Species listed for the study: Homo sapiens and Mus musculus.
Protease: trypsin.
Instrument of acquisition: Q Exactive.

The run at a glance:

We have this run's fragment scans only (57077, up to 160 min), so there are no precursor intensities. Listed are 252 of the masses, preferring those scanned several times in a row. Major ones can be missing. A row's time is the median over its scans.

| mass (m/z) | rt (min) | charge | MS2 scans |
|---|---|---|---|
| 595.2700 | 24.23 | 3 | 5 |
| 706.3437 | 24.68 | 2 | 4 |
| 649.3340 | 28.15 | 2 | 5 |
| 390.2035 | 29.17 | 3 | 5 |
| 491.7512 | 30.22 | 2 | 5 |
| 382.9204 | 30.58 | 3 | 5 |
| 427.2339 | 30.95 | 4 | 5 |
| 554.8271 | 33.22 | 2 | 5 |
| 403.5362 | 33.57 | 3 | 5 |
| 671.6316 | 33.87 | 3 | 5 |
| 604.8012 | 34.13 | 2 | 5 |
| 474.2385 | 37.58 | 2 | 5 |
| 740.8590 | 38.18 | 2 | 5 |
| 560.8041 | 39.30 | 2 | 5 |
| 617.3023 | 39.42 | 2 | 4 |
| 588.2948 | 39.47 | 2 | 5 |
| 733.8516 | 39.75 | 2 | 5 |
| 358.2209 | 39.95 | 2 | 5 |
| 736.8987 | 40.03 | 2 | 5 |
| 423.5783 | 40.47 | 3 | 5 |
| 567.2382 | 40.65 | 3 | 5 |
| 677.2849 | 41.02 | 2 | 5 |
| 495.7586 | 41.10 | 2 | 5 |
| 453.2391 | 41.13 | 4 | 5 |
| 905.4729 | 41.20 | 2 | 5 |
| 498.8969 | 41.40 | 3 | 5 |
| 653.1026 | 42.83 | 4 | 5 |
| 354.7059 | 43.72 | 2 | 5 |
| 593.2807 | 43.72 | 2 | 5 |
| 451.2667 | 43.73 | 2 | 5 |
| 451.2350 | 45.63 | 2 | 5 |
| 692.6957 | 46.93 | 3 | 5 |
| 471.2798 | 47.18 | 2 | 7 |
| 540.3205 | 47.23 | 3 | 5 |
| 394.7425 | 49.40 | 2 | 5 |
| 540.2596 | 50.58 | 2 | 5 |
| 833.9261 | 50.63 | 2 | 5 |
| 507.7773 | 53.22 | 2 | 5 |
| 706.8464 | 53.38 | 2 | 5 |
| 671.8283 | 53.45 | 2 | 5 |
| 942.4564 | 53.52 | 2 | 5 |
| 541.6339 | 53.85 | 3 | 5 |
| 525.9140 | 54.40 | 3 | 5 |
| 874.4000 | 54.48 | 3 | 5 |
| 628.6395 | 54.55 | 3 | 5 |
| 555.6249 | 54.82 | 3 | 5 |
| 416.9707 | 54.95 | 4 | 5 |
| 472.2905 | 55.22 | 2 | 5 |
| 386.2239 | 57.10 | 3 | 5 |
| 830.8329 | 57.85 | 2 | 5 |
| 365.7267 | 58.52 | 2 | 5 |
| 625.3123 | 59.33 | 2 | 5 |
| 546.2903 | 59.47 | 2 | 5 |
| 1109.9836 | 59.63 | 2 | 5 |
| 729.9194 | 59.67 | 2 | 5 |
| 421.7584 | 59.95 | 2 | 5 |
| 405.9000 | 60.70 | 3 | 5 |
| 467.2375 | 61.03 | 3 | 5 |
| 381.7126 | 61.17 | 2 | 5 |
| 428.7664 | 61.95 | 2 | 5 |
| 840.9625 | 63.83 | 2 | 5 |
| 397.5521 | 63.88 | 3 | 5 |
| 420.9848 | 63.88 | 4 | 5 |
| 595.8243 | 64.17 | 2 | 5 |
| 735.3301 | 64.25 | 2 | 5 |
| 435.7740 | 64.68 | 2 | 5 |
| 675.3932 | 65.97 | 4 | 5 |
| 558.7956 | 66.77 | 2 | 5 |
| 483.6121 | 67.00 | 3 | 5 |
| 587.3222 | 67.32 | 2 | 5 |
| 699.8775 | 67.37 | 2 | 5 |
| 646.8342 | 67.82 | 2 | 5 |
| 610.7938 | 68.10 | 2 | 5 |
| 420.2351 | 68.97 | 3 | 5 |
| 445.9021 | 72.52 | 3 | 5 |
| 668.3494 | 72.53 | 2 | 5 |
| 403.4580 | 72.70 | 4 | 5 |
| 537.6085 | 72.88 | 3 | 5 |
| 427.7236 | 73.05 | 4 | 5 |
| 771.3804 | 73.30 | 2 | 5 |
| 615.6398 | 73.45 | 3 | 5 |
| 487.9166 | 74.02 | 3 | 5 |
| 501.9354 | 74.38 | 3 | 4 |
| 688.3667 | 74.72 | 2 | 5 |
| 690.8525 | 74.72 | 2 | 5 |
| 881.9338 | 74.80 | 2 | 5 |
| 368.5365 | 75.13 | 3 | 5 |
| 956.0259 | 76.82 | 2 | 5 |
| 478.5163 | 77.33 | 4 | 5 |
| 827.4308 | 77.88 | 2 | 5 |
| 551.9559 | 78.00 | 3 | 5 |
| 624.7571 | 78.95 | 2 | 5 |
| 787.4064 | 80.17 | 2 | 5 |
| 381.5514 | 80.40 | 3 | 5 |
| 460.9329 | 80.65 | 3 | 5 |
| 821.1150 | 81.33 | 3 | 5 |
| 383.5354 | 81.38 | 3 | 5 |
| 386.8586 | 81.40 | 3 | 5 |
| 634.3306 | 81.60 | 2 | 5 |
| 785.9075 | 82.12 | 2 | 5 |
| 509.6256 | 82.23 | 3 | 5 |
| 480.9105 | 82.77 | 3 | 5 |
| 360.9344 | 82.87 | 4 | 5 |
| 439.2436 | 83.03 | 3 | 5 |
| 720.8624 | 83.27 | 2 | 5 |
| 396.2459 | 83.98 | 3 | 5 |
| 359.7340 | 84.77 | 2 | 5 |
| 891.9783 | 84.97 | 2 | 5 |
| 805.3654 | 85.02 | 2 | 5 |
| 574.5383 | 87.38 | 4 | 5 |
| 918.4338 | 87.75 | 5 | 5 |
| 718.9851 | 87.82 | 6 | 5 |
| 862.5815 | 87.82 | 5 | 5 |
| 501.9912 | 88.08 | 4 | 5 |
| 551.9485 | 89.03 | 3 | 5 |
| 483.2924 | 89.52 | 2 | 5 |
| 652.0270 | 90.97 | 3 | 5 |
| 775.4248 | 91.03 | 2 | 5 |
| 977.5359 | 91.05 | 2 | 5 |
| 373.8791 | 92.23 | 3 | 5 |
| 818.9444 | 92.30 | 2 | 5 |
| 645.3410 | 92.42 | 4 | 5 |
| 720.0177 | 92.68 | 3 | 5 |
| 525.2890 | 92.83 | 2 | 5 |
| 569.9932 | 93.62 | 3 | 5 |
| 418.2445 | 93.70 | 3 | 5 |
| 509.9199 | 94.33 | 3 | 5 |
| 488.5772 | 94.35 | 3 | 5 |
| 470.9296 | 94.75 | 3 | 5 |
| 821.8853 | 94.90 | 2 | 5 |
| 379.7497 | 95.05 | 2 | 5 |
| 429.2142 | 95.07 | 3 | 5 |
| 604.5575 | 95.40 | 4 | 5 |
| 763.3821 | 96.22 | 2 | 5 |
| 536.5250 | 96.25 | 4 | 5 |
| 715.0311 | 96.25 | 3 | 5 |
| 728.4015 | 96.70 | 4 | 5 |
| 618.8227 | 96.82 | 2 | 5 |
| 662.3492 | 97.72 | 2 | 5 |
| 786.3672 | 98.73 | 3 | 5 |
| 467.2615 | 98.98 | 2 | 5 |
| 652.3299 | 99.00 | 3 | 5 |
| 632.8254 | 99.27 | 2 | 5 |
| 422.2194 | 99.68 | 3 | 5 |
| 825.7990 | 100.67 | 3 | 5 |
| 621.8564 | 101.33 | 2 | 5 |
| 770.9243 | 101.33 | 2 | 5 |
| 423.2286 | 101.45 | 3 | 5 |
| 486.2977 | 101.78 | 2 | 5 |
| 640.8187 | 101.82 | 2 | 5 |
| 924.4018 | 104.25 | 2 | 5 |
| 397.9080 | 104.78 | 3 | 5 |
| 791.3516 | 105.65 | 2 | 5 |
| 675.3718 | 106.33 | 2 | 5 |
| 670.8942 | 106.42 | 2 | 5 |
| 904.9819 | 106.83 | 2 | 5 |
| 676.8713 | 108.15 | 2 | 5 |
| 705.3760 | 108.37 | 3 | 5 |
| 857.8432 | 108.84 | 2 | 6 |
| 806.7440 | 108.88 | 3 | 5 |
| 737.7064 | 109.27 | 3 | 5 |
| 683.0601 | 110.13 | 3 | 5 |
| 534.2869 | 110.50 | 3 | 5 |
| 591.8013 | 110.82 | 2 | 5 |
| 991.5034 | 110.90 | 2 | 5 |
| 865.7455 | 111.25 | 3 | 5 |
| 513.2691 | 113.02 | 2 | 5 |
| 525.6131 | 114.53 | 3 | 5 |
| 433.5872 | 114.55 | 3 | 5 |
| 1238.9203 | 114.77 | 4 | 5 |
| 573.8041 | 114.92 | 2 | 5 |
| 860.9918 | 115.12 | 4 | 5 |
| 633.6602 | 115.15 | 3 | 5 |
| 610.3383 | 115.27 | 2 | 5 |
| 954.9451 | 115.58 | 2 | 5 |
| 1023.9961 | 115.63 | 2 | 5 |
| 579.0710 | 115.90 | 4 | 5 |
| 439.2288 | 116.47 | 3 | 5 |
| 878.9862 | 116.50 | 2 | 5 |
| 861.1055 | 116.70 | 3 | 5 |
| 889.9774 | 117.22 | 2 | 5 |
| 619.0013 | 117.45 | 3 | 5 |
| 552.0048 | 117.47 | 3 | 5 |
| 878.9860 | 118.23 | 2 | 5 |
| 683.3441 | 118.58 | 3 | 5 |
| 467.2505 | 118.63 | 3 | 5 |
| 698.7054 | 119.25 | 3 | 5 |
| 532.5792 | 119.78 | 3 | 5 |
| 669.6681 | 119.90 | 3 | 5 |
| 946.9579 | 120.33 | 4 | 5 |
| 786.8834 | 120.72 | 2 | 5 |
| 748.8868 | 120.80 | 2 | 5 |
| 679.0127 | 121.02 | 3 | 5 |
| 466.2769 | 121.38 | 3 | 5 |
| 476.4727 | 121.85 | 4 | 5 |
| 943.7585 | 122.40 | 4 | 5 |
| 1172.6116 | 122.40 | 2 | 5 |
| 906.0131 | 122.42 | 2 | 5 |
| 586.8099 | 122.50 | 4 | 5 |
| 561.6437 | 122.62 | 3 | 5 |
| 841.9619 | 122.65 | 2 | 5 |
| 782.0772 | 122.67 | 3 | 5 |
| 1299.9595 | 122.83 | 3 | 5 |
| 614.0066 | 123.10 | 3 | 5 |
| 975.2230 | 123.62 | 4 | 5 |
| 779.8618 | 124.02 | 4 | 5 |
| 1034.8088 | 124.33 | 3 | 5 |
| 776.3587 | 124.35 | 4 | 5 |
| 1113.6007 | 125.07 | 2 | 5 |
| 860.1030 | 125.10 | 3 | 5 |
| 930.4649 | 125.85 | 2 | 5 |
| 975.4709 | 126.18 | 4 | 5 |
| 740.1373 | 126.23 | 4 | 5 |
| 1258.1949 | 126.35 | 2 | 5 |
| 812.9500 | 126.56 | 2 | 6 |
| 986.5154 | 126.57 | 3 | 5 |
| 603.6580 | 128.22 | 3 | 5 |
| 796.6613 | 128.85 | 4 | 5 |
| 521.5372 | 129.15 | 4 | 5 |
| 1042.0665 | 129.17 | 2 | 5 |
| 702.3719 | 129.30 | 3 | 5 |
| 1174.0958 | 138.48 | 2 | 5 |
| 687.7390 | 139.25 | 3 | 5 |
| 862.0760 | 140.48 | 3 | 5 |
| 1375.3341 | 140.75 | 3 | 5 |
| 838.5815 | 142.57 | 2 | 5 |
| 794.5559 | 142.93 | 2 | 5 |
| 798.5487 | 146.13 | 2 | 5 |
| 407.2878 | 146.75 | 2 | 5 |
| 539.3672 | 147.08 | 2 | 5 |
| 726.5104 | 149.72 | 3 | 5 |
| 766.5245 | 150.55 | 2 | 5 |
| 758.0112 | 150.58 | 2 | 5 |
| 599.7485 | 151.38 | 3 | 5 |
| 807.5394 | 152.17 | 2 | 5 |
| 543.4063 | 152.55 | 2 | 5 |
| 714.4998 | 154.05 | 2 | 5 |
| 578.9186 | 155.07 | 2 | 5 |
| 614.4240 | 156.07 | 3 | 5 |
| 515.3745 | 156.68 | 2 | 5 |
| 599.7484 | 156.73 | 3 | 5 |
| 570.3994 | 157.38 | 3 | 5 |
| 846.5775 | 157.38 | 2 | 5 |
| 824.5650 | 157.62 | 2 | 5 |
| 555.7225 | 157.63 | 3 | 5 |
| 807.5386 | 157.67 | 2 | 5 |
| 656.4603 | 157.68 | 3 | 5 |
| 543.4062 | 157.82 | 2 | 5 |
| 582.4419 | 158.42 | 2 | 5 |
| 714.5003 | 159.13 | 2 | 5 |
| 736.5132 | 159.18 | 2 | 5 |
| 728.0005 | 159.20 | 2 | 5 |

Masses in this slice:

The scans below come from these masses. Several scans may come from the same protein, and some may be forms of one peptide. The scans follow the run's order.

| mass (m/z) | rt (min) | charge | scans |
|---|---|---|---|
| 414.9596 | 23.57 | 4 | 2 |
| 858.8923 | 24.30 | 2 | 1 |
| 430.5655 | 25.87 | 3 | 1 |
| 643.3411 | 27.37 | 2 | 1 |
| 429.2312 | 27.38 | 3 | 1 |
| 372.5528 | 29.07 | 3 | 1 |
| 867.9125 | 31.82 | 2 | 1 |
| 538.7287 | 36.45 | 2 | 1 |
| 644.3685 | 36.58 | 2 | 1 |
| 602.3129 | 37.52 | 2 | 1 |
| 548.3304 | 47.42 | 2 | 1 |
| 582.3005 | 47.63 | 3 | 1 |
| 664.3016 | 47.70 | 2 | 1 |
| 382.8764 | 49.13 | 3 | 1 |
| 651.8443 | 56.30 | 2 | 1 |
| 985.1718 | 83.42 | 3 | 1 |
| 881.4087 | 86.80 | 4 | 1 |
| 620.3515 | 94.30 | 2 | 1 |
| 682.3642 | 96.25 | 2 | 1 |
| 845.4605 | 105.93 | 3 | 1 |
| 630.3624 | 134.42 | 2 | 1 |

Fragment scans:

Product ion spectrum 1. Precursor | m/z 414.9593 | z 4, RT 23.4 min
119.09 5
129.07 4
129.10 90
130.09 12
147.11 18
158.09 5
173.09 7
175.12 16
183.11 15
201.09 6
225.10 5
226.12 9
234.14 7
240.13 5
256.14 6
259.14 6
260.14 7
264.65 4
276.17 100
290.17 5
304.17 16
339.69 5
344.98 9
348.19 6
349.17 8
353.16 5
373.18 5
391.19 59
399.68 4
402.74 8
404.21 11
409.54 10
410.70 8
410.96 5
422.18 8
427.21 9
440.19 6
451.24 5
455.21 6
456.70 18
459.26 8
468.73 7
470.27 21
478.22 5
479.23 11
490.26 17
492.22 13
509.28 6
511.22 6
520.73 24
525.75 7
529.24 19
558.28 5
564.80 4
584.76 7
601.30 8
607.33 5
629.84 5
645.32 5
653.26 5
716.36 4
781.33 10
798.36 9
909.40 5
Match: RVVDHAEENKMNSK
Conf.: 99%
Close rivals: n/a
From: Rho GTPase-activating protein 29 (ARHGAP29, Q52LW3)
Matched peaks: 129.10 = y1-H2O, 470.27 = b4, 147.11 = y1, 304.17 = b5++, 130.09 = y1-NH3, 404.21 = b7++, 479.23 = y4, 410.70 = prec-NH3++++, 234.14 = y2, 525.75 = b9++, 468.73 = b8++, 348.19 = y3, 607.33 = b5, 410.96 = prec-NH3++++ iso1, 339.69 = b6++

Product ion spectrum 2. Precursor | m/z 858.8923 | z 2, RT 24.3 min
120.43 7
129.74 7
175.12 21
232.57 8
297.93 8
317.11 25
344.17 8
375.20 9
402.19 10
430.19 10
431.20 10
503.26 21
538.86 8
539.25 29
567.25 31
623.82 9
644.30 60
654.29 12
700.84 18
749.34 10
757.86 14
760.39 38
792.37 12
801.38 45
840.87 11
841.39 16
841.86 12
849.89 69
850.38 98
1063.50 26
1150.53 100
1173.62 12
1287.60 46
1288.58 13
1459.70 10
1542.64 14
Match: DSNLHSSTDKEQAER
Conf.: 99%
Close rivals: n/a
From: MAP7 domain-containing protein 3 (MAP7D3, Q8IWC1)
Matched peaks: 1150.53 = y10, 850.38 = prec-NH3++, 849.89 = prec-H2O++, 644.30 = y11++, 1287.60 = y11, 801.38 = y14++, 760.39 = y6, 567.25 = b5, 539.25 = a5, 1063.50 = y9, 317.11 = b3, 503.26 = y4, 175.12 = y1, 700.84 = y12++, 757.86 = y13++, 1542.64 = b14, 654.29 = b6, 792.37 = y14-H2O++, 749.34 = y13-NH3++, 430.19 = b4, 375.20 = y3

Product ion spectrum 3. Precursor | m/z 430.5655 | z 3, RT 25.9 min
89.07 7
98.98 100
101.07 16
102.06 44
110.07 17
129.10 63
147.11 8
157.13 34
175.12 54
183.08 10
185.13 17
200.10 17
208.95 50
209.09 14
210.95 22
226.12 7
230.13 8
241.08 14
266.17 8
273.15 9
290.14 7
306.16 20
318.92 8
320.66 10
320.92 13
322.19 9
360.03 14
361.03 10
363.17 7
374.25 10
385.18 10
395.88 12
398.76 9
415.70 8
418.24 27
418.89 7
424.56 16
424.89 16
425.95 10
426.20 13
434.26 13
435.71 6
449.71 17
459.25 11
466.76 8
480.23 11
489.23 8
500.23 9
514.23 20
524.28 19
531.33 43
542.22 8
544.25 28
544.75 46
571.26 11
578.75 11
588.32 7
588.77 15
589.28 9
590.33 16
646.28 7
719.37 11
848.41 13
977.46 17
Match: NKDSNSIIKDR
Conf.: 99%
Close rivals: n/a
From: Lymphoid-specific helicase (HELLS, Q9NRZ9)
Matched peaks: 175.12 = y1, 531.33 = y4, 418.24 = y3, 524.28 = y9++, 424.89 = prec-NH3+++, 542.22 = b5-NH3, 266.17 = y4++, 466.76 = y8++, 646.28 = b6, 226.12 = b2-NH3, 290.14 = y2

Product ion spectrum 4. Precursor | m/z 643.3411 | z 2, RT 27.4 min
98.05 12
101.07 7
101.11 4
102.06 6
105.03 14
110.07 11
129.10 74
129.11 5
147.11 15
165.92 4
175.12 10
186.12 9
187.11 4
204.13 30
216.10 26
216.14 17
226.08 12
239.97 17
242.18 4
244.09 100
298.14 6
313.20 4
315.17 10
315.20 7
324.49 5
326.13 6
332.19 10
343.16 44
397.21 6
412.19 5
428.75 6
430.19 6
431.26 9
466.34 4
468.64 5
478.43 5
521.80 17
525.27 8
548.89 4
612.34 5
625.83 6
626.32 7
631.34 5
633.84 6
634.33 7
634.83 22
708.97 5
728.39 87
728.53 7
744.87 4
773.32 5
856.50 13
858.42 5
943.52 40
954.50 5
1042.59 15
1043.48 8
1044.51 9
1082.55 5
Match: NEVSKPAEVQGK
Conf.: 99%
Close rivals: n/a
From: Protein salvador homolog 1 (SAV1, Q9H4B6)
Matched peaks: 244.09 = b2, 728.39 = y7, 129.10 = y1-H2O, 343.16 = b3, 943.52 = y9, 204.13 = y2, 216.10 = a2, 634.83 = prec-NH3++, 521.80 = y10++, 216.14 = internal SK, 147.11 = y1, 1042.59 = y10, 856.50 = y8, 226.08 = b2-H2O, 315.17 = a3, 332.19 = y3, 431.26 = y4, 186.12 = y2-H2O, 525.27 = internal PAEVQ, 315.20 = internal VSK, 634.33 = prec-H2O++, 101.07 = imm Q, 428.75 = y8++, 430.19 = b4, 326.13 = b3-NH3, 102.06 = imm E, 298.14 = internal PAE, 631.34 = y6, 412.19 = b4-H2O, 954.50 = b9, 1082.55 = b10, 101.11 = imm K, 187.11 = y2-NH3

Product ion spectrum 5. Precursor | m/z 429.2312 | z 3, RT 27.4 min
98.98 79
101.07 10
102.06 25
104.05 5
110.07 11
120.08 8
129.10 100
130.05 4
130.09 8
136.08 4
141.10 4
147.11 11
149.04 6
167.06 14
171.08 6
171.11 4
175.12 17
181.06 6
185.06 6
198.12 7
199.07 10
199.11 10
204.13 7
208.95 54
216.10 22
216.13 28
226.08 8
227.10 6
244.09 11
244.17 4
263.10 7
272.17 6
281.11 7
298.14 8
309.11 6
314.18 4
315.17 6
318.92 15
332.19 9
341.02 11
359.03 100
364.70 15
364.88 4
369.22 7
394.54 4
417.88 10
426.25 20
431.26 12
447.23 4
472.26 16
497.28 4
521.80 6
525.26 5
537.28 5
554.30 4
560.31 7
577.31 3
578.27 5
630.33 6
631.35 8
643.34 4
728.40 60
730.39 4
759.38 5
The same neutral mass as scan 4, in a different charge state and at about the same time. The peaks in common include that scan's b2, y1, y2, y3, y4, y6, y7 and y10++.
Match: NEVSKPAEVQGK
Conf.: 99%
Close rivals: n/a
From: Protein salvador homolog 1 (SAV1, Q9H4B6)
Matched peaks: 129.10 = y1-H2O, 728.40 = y7, 216.13 = y4++, 102.06 = imm E, 216.10 = a2, 472.26 = y9++, 364.70 = y7++, 431.26 = y4, 244.09 = b2, 147.11 = y1, 101.07 = imm Q, 332.19 = y3, 298.14 = internal PAE, 130.09 = y1-NH3, 631.35 = y6, 226.08 = b2-H2O, 560.31 = y5, 204.13 = y2, 521.80 = y10++, 315.17 = a3, 314.18 = y3-H2O, 643.34 = prec++, 577.31 = y11-H2O++

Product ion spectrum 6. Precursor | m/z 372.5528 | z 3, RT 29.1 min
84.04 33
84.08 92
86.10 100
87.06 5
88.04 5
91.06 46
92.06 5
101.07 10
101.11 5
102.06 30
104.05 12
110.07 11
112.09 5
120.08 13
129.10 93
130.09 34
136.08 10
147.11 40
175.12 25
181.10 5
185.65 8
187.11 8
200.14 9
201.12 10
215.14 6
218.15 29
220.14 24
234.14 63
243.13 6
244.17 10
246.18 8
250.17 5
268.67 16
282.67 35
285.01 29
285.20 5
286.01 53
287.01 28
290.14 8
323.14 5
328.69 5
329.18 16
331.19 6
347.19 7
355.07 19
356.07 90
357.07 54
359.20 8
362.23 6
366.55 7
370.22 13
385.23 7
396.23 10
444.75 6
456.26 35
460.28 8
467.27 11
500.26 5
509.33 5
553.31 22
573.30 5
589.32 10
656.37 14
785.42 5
Match: RKLEEIEAK
Conf.: 99%
Close rivals: n/a
From: Ankyrin repeat domain-containing protein 17 (ANKRD17, O75179)
Matched peaks: 86.10 = imm L/I, 129.10 = y1-H2O, 84.08 = imm K-NH3, 147.11 = y1, 130.09 = y1-NH3, 84.04 = imm E-H2O, 102.06 = imm E, 218.15 = y2, 329.18 = y3-H2O, 656.37 = b5, 201.12 = y2-NH3, 589.32 = y5, 200.14 = y2-H2O, 460.28 = y4, 385.23 = b6++, 366.55 = prec-H2O+++, 347.19 = y3, 285.20 = b2, 328.69 = b5++, 112.09 = imm R-NH3, 101.11 = imm K

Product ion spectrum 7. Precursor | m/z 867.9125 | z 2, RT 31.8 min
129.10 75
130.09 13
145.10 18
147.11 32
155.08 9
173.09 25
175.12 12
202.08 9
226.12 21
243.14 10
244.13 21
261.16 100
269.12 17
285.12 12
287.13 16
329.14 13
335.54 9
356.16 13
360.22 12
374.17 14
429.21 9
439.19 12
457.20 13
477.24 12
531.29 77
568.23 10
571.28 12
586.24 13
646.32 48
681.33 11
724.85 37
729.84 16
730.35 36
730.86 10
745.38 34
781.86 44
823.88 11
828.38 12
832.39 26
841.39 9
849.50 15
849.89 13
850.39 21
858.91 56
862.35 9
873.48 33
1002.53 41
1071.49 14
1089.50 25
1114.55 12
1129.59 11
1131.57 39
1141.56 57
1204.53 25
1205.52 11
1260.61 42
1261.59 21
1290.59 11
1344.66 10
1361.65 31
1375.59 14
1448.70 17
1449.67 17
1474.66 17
Match: ATNSTEEEKVDGNVNK
Conf.: 99%
Close rivals: n/a
From: Rho GTPase-activating protein 29 (ARHGAP29, Q52LW3)
Matched peaks: 261.16 = y2, 531.29 = y5, 129.10 = y1-H2O, 858.91 = prec-H2O++, 646.32 = y6, 781.86 = y14++, 1260.61 = y11, 1002.53 = y9, 1131.57 = y10, 724.85 = y13++, 745.38 = y7, 873.48 = y8, 147.11 = y1, 1361.65 = y12, 832.39 = y15++, 173.09 = b2, 1089.50 = b10, 1204.53 = b11, 244.13 = y2-NH3, 145.10 = a2, 269.12 = b3-H2O, 1474.66 = b14, 1448.70 = y13, 287.13 = b3, 374.17 = b4, 1375.59 = b13, 1071.49 = b10-H2O, 586.24 = b6-H2O, 457.20 = b5-H2O, 356.16 = b4-H2O, 130.09 = y1-NH3, 360.22 = y3, 1114.55 = y10-NH3, 681.33 = y12++, 823.88 = y15-NH3++, 243.14 = y2-H2O, 155.08 = b2-H2O, 202.08 = internal NS, 862.35 = b8

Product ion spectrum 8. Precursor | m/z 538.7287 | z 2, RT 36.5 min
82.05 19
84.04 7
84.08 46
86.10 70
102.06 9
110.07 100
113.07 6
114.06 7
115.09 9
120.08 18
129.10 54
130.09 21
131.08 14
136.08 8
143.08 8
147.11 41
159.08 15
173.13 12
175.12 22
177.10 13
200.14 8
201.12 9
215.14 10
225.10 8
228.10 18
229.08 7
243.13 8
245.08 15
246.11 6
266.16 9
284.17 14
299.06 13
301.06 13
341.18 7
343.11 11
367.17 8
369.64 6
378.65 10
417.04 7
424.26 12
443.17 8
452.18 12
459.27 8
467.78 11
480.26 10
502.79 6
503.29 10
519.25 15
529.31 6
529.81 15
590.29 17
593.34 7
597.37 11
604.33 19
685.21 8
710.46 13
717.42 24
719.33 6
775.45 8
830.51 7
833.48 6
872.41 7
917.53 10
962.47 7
Match: [Acetyl]-ADEEAGGTER
Conf.: 90%
Close rivals: n/a
From: E3 ubiquitin-protein ligase UBR1 (UBR1, Q8IWV7)
Matched peaks: 175.12 = y1, 590.29 = y6, 519.25 = y5, 102.06 = imm E, 229.08 = b2, 114.06 = b1, 84.04 = imm E-H2O, 719.33 = y7
Probable co-eluting peptide: AASHLLSIHK (2+, m/z 538.81): 143.08 = b2, 147.11 = y1, 284.17 = y2, 367.17 = b4, 480.26 = b5, 593.34 = b6, 597.37 = y5, 710.46 = y6

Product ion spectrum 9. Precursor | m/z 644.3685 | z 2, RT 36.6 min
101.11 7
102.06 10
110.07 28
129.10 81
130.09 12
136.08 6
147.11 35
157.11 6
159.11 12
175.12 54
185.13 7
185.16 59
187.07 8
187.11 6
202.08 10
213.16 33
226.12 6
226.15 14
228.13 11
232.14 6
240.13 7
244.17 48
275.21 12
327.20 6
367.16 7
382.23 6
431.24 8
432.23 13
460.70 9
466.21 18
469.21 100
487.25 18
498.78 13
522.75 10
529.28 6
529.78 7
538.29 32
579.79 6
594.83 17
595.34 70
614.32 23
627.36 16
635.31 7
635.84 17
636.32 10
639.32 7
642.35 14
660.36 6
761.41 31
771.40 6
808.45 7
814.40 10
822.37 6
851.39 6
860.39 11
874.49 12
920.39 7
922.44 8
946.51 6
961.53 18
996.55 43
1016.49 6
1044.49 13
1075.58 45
Match: VLNSLTQQEKK
Conf.: 99%
Close rivals: n/a
From: Golgi-specific brefeldin A-resistance guanine nucleotide exchange factor 1 (GBF1, Q92538)
Matched peaks: 129.10 = y1-H2O, 185.16 = a2, 1075.58 = y9, 147.11 = y1, 213.16 = b2, 538.29 = y9++, 761.41 = y6, 961.53 = y8, 594.83 = y10++, 642.35 = y5-H2O, 275.21 = y2, 874.49 = y7, 130.09 = y1-NH3, 102.06 = imm E, 529.78 = y9-NH3++, 101.11 = imm K, 327.20 = b3, 529.28 = y9-H2O++, 660.36 = y5

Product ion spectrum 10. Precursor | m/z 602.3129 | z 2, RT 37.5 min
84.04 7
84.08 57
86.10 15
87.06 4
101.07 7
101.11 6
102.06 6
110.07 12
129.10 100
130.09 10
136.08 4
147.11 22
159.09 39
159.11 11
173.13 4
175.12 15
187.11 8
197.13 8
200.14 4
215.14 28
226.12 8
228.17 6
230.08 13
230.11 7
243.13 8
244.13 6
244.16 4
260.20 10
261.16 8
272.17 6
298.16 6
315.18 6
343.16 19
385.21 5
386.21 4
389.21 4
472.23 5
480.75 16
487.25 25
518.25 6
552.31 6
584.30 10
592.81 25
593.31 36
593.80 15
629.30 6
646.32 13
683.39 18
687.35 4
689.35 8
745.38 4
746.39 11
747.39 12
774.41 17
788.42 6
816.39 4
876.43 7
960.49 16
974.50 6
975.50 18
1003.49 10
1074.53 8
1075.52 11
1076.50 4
Match: ELWKQEQNK via the M+1 peak
Conf.: 99%
Close rivals: n/a
From: Rho GTPase-activating protein 29 (ARHGAP29, Q52LW3)
Matched peaks: 129.10 = y1-H2O, 84.08 = imm K-NH3, 159.09 = imm W, 593.31 = prec-H2O++ iso1, 215.14 = a2, 592.81 = prec-H2O++, 147.11 = y1, 774.41 = y6, 960.49 = y7, 480.75 = y7++, 86.10 = imm L/I, 646.32 = y5, 130.09 = y1-NH3, 243.13 = b2, 261.16 = y2, 101.07 = imm Q, 84.04 = imm E-H2O, 244.13 = y2-NH3, 518.25 = y4, 101.11 = imm K, 102.06 = a1, 629.30 = y5-NH3, 472.23 = y7-NH3++, 87.06 = imm N, 389.21 = y3

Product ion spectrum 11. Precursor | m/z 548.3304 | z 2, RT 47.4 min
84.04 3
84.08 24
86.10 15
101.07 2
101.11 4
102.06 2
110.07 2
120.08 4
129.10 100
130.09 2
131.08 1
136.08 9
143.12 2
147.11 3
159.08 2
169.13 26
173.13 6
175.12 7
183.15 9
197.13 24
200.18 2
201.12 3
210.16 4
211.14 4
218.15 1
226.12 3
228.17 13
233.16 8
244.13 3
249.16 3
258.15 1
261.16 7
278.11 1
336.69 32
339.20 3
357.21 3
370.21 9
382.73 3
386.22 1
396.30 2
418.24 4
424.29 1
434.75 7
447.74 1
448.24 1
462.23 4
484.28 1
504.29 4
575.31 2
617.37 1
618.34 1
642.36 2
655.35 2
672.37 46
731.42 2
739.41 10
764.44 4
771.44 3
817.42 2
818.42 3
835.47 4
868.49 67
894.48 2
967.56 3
Match: KVPVPIGTER
Conf.: 99%
Close rivals: n/a
From: Ankyrin repeat domain-containing protein 17 (ANKRD17, O75179)
Matched peaks: 868.49 = y8, 672.37 = y6, 336.69 = y6++, 169.13 = internal VP-CO, 197.13 = internal VP, 84.08 = imm K-NH3, 86.10 = imm L/I, 228.17 = b2, 434.75 = y8++, 175.12 = y1, 101.11 = a1, 211.14 = b2-NH3, 210.16 = b2-H2O, 462.23 = y4, 967.56 = y9, 84.04 = imm E-H2O, 771.44 = y7, 102.06 = imm E, 655.35 = y6-NH3, 159.08 = internal GT, 575.31 = y5, 200.18 = a2, 396.30 = a4, 484.28 = y9++, 386.22 = y7++, 131.08 = internal GT-CO, 424.29 = b4

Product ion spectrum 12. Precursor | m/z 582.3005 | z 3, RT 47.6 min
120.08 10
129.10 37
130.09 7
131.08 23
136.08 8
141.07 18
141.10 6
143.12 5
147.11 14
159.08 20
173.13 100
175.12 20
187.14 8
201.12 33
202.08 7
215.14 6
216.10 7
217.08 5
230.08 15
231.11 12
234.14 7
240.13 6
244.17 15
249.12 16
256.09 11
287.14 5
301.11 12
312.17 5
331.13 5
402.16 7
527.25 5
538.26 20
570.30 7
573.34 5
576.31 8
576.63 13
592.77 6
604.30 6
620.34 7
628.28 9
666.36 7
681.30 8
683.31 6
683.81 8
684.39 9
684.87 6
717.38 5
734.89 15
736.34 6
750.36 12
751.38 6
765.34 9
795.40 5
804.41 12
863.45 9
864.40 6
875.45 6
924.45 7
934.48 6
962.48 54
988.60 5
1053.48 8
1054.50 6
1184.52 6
Match: EFTGAHIDIDKQKDK
Conf.: 60%
Close rivals: anything else 40%
From: Ankyrin repeat domain-containing protein 17 (ANKRD17, O75179), if the peptide is right
Matched peaks: 129.10 = y1-H2O, 249.12 = a2, 734.89 = y13++, 147.11 = y1, 576.63 = prec-NH3+++, 120.08 = imm F, 576.31 = prec-H2O+++, 130.09 = y1-NH3, 620.34 = y10++
Probable co-eluting peptide: GTDSQAMEEEKPEGHV (3+, m/z 581.92): 159.08 = b2, 312.17 = y3, 538.26 = y5, 666.36 = y6, 795.40 = y7, 924.45 = y8, 1053.48 = y9, 1184.52 = y10

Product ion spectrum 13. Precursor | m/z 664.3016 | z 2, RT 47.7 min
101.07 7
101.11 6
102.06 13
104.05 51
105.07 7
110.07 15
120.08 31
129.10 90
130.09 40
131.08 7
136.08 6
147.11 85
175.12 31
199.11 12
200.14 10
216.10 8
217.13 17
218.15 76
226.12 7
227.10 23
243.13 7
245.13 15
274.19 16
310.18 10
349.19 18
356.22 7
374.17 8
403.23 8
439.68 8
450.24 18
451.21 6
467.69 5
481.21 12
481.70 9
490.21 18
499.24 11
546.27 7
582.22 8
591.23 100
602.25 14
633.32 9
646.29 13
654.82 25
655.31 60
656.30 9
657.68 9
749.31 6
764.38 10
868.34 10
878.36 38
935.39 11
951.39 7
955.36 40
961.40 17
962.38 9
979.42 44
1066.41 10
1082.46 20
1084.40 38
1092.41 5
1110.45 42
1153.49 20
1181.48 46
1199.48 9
Match: SQDRDFETMAK
Conf.: 99%
Close rivals: n/a
From: 12S rRNA N(4)-cytidine methyltransferase METTL15 (METTL15, A6NJ78) (or a close relative)
Matched peaks: 129.10 = y1-H2O, 147.11 = y1, 218.15 = y2, 104.05 = imm M, 1181.48 = b10, 979.42 = b8, 1110.45 = b9, 130.09 = y1-NH3, 878.36 = b7, 120.08 = imm F, 1153.49 = a10, 1082.46 = a9, 490.21 = b8++, 450.24 = y4, 349.19 = y3, 961.40 = b8-H2O, 602.25 = b5, 102.06 = imm E, 481.21 = b8-H2O++, 499.24 = y8++, 200.14 = y2-H2O, 962.38 = b8-NH3, 481.70 = b8-NH3++, 216.10 = b2, 439.68 = b7++, 101.07 = imm Q, 101.11 = imm K

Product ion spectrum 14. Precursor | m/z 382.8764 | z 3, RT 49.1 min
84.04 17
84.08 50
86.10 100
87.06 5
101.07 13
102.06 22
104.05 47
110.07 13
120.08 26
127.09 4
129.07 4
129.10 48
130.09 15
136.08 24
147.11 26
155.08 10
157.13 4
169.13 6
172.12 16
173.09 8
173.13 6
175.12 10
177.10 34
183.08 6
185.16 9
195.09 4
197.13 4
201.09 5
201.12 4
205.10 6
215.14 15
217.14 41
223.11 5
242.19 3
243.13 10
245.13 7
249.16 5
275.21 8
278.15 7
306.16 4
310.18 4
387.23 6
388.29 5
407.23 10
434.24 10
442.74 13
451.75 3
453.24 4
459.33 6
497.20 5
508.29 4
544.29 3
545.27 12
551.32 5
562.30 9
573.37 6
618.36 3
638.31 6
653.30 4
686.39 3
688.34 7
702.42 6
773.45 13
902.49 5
Match: MLEAENALKK
Conf.: 99%
Close rivals: n/a
From: Rho GTPase-activating protein 29 (ARHGAP29, Q52LW3)
Matched peaks: 86.10 = imm L/I, 84.08 = imm K-NH3, 129.10 = y1-H2O, 104.05 = imm M, 217.14 = a2, 147.11 = y1, 102.06 = imm E, 84.04 = imm E-H2O, 130.09 = y1-NH3, 773.45 = y7, 442.74 = y8-H2O++, 275.21 = y2, 245.13 = b2, 702.42 = y6, 387.23 = y7++, 459.33 = y4, 573.37 = y5, 902.49 = y8, 388.29 = y3, 87.06 = imm N, 508.29 = y9++, 451.75 = y8++

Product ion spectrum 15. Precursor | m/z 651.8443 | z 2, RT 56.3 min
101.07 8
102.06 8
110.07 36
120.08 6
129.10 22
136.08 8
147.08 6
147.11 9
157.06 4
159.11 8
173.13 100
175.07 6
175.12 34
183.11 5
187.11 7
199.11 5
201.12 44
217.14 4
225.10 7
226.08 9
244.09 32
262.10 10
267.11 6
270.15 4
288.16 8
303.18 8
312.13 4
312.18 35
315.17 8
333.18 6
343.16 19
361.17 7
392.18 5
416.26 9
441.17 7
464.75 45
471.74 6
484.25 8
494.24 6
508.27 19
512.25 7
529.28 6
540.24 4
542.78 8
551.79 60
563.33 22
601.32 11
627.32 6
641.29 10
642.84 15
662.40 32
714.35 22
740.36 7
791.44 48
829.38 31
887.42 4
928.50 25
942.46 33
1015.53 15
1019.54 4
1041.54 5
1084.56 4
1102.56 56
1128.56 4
Match: TVSSHEVFLQR
Conf.: 99%
Close rivals: n/a
From: Sorting nexin-5 (SNX5, Q9Y5X3)
Matched peaks: 173.13 = a2, 551.79 = y9++, 1102.56 = y9, 791.44 = y6, 464.75 = y7++, 201.12 = b2, 110.07 = imm H, 175.12 = y1, 662.40 = y5, 928.50 = y7, 563.33 = y4, 508.27 = y8++, 1015.53 = y8, 642.84 = prec-H2O++, 601.32 = y10++, 641.29 = b6, 416.26 = y3, 484.25 = a5, 101.07 = imm Q, 542.78 = y9-H2O++, 159.11 = internal VS-CO, 102.06 = imm E, 288.16 = b3, 303.18 = y2, 441.17 = internal SSHE, 740.36 = b7, 225.10 = internal SH, 512.25 = b5, 187.11 = internal VS, 175.07 = internal SS, 147.08 = internal SS-CO, 120.08 = imm F, 494.24 = b5-H2O, 267.11 = internal HE, 183.11 = b2-H2O, 312.13 = internal SSH, 157.06 = internal SS-H2O, 1128.56 = b10, 1084.56 = y9-H2O, 887.42 = b8, 270.15 = b3-H2O

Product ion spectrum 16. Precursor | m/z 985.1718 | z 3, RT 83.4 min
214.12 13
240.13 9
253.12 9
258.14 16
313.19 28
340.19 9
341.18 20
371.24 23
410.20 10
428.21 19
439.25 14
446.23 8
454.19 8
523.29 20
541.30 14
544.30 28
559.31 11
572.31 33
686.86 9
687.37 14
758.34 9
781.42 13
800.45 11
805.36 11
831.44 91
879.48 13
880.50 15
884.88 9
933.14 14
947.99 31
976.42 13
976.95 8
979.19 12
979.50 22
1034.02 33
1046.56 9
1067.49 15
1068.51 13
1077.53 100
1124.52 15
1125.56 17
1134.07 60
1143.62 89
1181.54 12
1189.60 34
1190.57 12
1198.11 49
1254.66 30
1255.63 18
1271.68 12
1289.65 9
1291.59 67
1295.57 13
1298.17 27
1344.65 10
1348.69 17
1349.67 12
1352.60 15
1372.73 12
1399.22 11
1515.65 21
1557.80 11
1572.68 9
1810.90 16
Match: GVTTSLQISGDHSINATQPSKPYAEPVR
Conf.: 99%
Close rivals: n/a
From: Rho GTPase-activating protein 29 (ARHGAP29, Q52LW3)
Matched peaks: 1077.53 = y20++, 831.44 = y7, 1143.62 = y10, 1134.07 = y21++, 1198.11 = y22++, 1189.60 = y22-NH3++, 1034.02 = y19++, 572.31 = y10++, 947.99 = y17++, 1254.66 = y23++, 313.19 = internal PSK, 1298.17 = y24++, 371.24 = y3, 979.50 = prec-NH3+++, 341.18 = b4-H2O, 428.21 = b5-H2O, 1348.69 = y25++, 1125.56 = y21-NH3++, 258.14 = b3, 1810.90 = b18, 933.14 = y26+++, 541.30 = b6-H2O, 687.37 = b7, 1372.73 = y12, 1271.68 = y11, 559.31 = b6, 800.45 = b8, 1399.22 = y26++, 1557.80 = y14, 1046.56 = y9, 1289.65 = y24-NH3++, 686.86 = y12++, 240.13 = b3-H2O, 446.23 = b5

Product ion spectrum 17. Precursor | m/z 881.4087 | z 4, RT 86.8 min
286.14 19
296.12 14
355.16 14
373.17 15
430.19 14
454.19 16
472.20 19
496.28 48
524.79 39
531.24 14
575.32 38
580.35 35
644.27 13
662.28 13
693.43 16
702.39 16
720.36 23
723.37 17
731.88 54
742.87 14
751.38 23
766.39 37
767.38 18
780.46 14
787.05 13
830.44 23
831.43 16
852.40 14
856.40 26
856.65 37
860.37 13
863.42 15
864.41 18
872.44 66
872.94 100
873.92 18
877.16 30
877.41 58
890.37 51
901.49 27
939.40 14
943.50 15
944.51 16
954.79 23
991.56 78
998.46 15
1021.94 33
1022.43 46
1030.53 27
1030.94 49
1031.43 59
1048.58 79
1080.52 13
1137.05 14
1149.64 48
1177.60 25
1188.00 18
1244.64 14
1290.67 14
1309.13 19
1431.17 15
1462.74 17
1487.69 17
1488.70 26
Match: TPSSGTMSSADDLDEREPPSPSETGPNSLGTFKK
Conf.: 90%
Close rivals: n/a
From: Rho GTPase-activating protein 29 (ARHGAP29, Q52LW3)
Matched peaks: 872.94 = y17++ iso1, 1048.58 = y10, 991.56 = y9, 872.44 = y17++, 877.41 = prec-NH3++++ iso1, 731.88 = y14++, 890.37 = b17++, 1030.94 = b20++, 496.28 = y9++, 1149.64 = y11, 1022.43 = b20-NH3++, 524.79 = y10++, 575.32 = y11++, 766.39 = y15-H2O++, 580.35 = y5, 1021.94 = b20-H2O++, 877.16 = prec-NH3++++, 286.14 = b3, 1462.74 = y14, 723.37 = y14-NH3++, 1487.69 = y28-H2O++, 693.43 = y6, 1431.17 = y27++, 373.17 = b4, 531.24 = b6, 1137.05 = y21++, 780.46 = y7, 355.16 = b4-H2O, 430.19 = b5, 644.27 = b7-H2O, 662.28 = b7

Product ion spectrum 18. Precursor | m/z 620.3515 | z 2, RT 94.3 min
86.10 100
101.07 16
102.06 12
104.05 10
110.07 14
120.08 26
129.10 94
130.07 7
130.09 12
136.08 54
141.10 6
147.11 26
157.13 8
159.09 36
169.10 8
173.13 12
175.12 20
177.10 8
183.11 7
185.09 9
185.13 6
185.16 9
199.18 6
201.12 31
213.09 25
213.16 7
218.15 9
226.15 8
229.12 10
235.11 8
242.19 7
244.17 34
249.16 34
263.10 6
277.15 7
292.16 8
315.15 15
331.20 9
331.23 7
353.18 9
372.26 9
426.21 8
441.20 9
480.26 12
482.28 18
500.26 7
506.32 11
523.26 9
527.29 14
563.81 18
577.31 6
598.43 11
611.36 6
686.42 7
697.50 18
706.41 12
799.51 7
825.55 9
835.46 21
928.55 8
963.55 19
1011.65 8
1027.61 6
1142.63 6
Match: LYKEFIDLAK
Conf.: 99%
Close rivals: n/a
From: Rho GTPase-activating protein 29 (ARHGAP29, Q52LW3)
Matched peaks: 86.10 = imm L/I, 129.10 = y1-H2O, 136.08 = imm Y, 249.16 = a2, 201.12 = y2-NH3, 147.11 = y1, 120.08 = imm F, 835.46 = y7, 963.55 = y8, 563.81 = y9++, 482.28 = y8++, 130.09 = y1-NH3, 102.06 = imm E, 706.41 = y6, 218.15 = y2, 331.23 = y3, 277.15 = b2
Probable co-eluting peptide: EVWQVILKPK (2+, m/z 620.38): 229.12 = b2, 244.17 = y2, 372.26 = y3, 598.43 = y5, 697.50 = y6, 825.55 = y7

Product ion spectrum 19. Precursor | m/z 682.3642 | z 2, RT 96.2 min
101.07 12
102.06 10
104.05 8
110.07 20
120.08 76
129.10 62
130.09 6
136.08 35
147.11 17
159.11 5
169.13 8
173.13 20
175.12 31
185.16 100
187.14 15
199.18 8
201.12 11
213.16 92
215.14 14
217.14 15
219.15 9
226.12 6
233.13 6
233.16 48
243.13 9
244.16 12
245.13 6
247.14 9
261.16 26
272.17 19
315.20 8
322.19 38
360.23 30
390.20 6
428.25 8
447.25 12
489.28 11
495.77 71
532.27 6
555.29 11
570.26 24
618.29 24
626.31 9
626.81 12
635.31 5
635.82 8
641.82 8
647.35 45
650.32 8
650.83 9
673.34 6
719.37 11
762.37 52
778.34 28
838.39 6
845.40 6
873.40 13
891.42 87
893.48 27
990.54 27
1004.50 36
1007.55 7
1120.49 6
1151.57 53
Match: LVFLEDGTSQVR
Conf.: 99%
Close rivals: n/a
From: MAP7 domain-containing protein 3 (MAP7D3, Q8IWC1)
Matched peaks: 185.16 = a2, 213.16 = b2, 891.42 = y8, 120.08 = imm F, 1151.57 = y10, 762.37 = y7, 233.16 = internal FL-CO, 647.35 = y6, 1004.50 = y9, 175.12 = y1, 360.23 = b3, 261.16 = internal FL, 215.14 = internal LE-CO, 873.40 = y8-H2O, 101.07 = imm Q, 489.28 = y4, 102.06 = imm E, 219.15 = internal VF-CO, 247.14 = internal VF, 243.13 = internal LE, 390.20 = internal FLE

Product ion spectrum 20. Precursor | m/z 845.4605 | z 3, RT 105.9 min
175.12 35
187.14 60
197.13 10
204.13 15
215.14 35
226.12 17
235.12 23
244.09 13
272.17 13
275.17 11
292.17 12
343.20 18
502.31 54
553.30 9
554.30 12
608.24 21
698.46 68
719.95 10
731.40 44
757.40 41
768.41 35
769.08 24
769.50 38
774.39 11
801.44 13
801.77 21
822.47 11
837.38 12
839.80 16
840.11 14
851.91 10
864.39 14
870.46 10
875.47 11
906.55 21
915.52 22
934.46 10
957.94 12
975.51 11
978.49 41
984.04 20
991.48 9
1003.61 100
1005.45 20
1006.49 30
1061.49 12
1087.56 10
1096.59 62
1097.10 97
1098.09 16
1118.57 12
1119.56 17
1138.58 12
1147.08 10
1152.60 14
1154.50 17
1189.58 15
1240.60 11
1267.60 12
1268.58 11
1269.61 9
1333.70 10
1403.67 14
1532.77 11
Match: TLQPQHWTTFYKPHAPIISIR
Conf.: 99%
Close rivals: n/a
From: Rho GTPase-activating protein 29 (ARHGAP29, Q52LW3)
Matched peaks: 1003.61 = y9, 1097.10 = y18++ iso1, 698.46 = y6, 1096.59 = y18++, 187.14 = a2, 502.31 = y9++, 731.40 = y18+++, 769.50 = y7, 175.12 = y1, 215.14 = b2, 235.12 = internal PH, 915.52 = y15++, 906.55 = y8, 984.04 = y16++, 343.20 = b3, 226.12 = internal QP, 839.80 = prec-NH3+++, 1403.67 = b11, 292.17 = internal YK, 1240.60 = b10, 975.51 = y16-NH3++, 822.47 = y14++, 197.13 = b2-H2O

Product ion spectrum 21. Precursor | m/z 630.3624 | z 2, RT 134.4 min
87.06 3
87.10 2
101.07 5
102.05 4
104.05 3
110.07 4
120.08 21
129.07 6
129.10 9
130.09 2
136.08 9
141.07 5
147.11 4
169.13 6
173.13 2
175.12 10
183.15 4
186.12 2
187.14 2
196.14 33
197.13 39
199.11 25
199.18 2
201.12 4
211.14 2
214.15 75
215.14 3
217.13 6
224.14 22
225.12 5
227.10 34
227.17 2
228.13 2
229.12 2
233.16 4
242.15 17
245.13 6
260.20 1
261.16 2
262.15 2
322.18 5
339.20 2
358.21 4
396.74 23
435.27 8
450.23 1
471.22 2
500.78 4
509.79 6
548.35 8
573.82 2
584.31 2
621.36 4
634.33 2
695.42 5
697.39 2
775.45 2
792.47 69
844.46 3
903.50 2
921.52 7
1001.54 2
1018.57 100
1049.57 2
Match: QLPEPFILFR
Conf.: 99%
Close rivals: n/a
From: Rho GTPase-activating protein 29 (ARHGAP29, Q52LW3)
Matched peaks: 1018.57 = y8, 214.15 = a2, 792.47 = y6, 227.10 = internal PE, 199.11 = internal PE-CO, 396.74 = y6++, 224.14 = b2-H2O, 120.08 = imm F, 242.15 = b2, 175.12 = y1, 548.35 = y4, 435.27 = y3, 921.52 = y7, 217.13 = internal PF-CO, 245.13 = internal PF, 509.79 = y8++, 322.18 = y2, 101.07 = a1, 695.42 = y5, 225.12 = b2-NH3, 233.16 = internal FI-CO, 621.36 = prec-H2O++, 500.78 = y8-H2O++, 102.05 = imm E, 358.21 = internal PFI, 183.15 = internal LP-CO, 584.31 = internal PEPFI, 199.18 = internal IL-CO, 211.14 = internal LP, 903.50 = y7-H2O, 261.16 = internal FI, 471.22 = internal PEPF, 1001.54 = y8-NH3, 697.39 = internal PEPFIL, 775.45 = y6-NH3, 339.20 = b3, 227.17 = internal IL, 450.23 = b4-H2O

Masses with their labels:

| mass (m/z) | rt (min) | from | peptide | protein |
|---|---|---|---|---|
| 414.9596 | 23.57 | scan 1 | RVVDHAEENKMNSK | ARHGAP29 |
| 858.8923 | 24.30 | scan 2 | DSNLHSSTDKEQAER | MAP7D3 |
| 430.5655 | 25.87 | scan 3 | NKDSNSIIKDR | HELLS |
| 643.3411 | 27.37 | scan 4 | NEVSKPAEVQGK | SAV1 |
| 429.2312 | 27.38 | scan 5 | NEVSKPAEVQGK | SAV1 |
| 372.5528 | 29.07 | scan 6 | RKLEEIEAK | ANKRD17 |
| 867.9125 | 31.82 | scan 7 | ATNSTEEEKVDGNVNK | ARHGAP29 |
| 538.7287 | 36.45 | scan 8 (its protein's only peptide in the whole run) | [Acetyl]-ADEEAGGTER | UBR1 (rests on one peptide) |
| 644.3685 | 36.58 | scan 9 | VLNSLTQQEKK | GBF1 |
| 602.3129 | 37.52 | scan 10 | ELWKQEQNK via the M+1 peak | ARHGAP29 |
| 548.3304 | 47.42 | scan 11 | KVPVPIGTER | ANKRD17 |
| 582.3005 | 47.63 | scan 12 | EFTGAHIDIDKQKDK (uncertain) | ANKRD17, if the peptide is right |
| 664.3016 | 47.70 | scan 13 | SQDRDFETMAK | METTL15 (or a close relative) |
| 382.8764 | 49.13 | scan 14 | MLEAENALKK | ARHGAP29 |
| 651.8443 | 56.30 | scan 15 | TVSSHEVFLQR | SNX5 |
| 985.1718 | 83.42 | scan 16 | GVTTSLQISGDHSINATQPSKPYAEPVR | ARHGAP29 |
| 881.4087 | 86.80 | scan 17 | TPSSGTMSSADDLDEREPPSPSETGPNSLGTFKK | ARHGAP29 |
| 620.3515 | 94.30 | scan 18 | LYKEFIDLAK | ARHGAP29 |
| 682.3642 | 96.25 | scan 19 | LVFLEDGTSQVR | MAP7D3 |
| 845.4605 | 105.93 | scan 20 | TLQPQHWTTFYKPHAPIISIR | ARHGAP29 |
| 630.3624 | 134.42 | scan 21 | QLPEPFILFR | ARHGAP29 |

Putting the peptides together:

- Scans 1, 7, 10, 14, 16, 17, 18, 20 and 21: 9 peptides of Rho GTPase-activating protein 29 (ARHGAP29, Q52LW3). These scans cover residues 309-327, 469-484, 570-603, 749-768, 827-840, 1106-1133 and 1157-1177 of its 1261 residues.
- Scans 2 and 19: 2 peptides of MAP7 domain-containing protein 3 (MAP7D3, Q8IWC1). These scans cover residues 228-242 and 788-799 of its 876 residues.
- Scans 6 and 11: 2 peptides of Ankyrin repeat domain-containing protein 17 (ANKRD17, O75179). These scans cover residues 1497-1505 and 2422-2431 of its 2603 residues. Scan 12 may belong here too.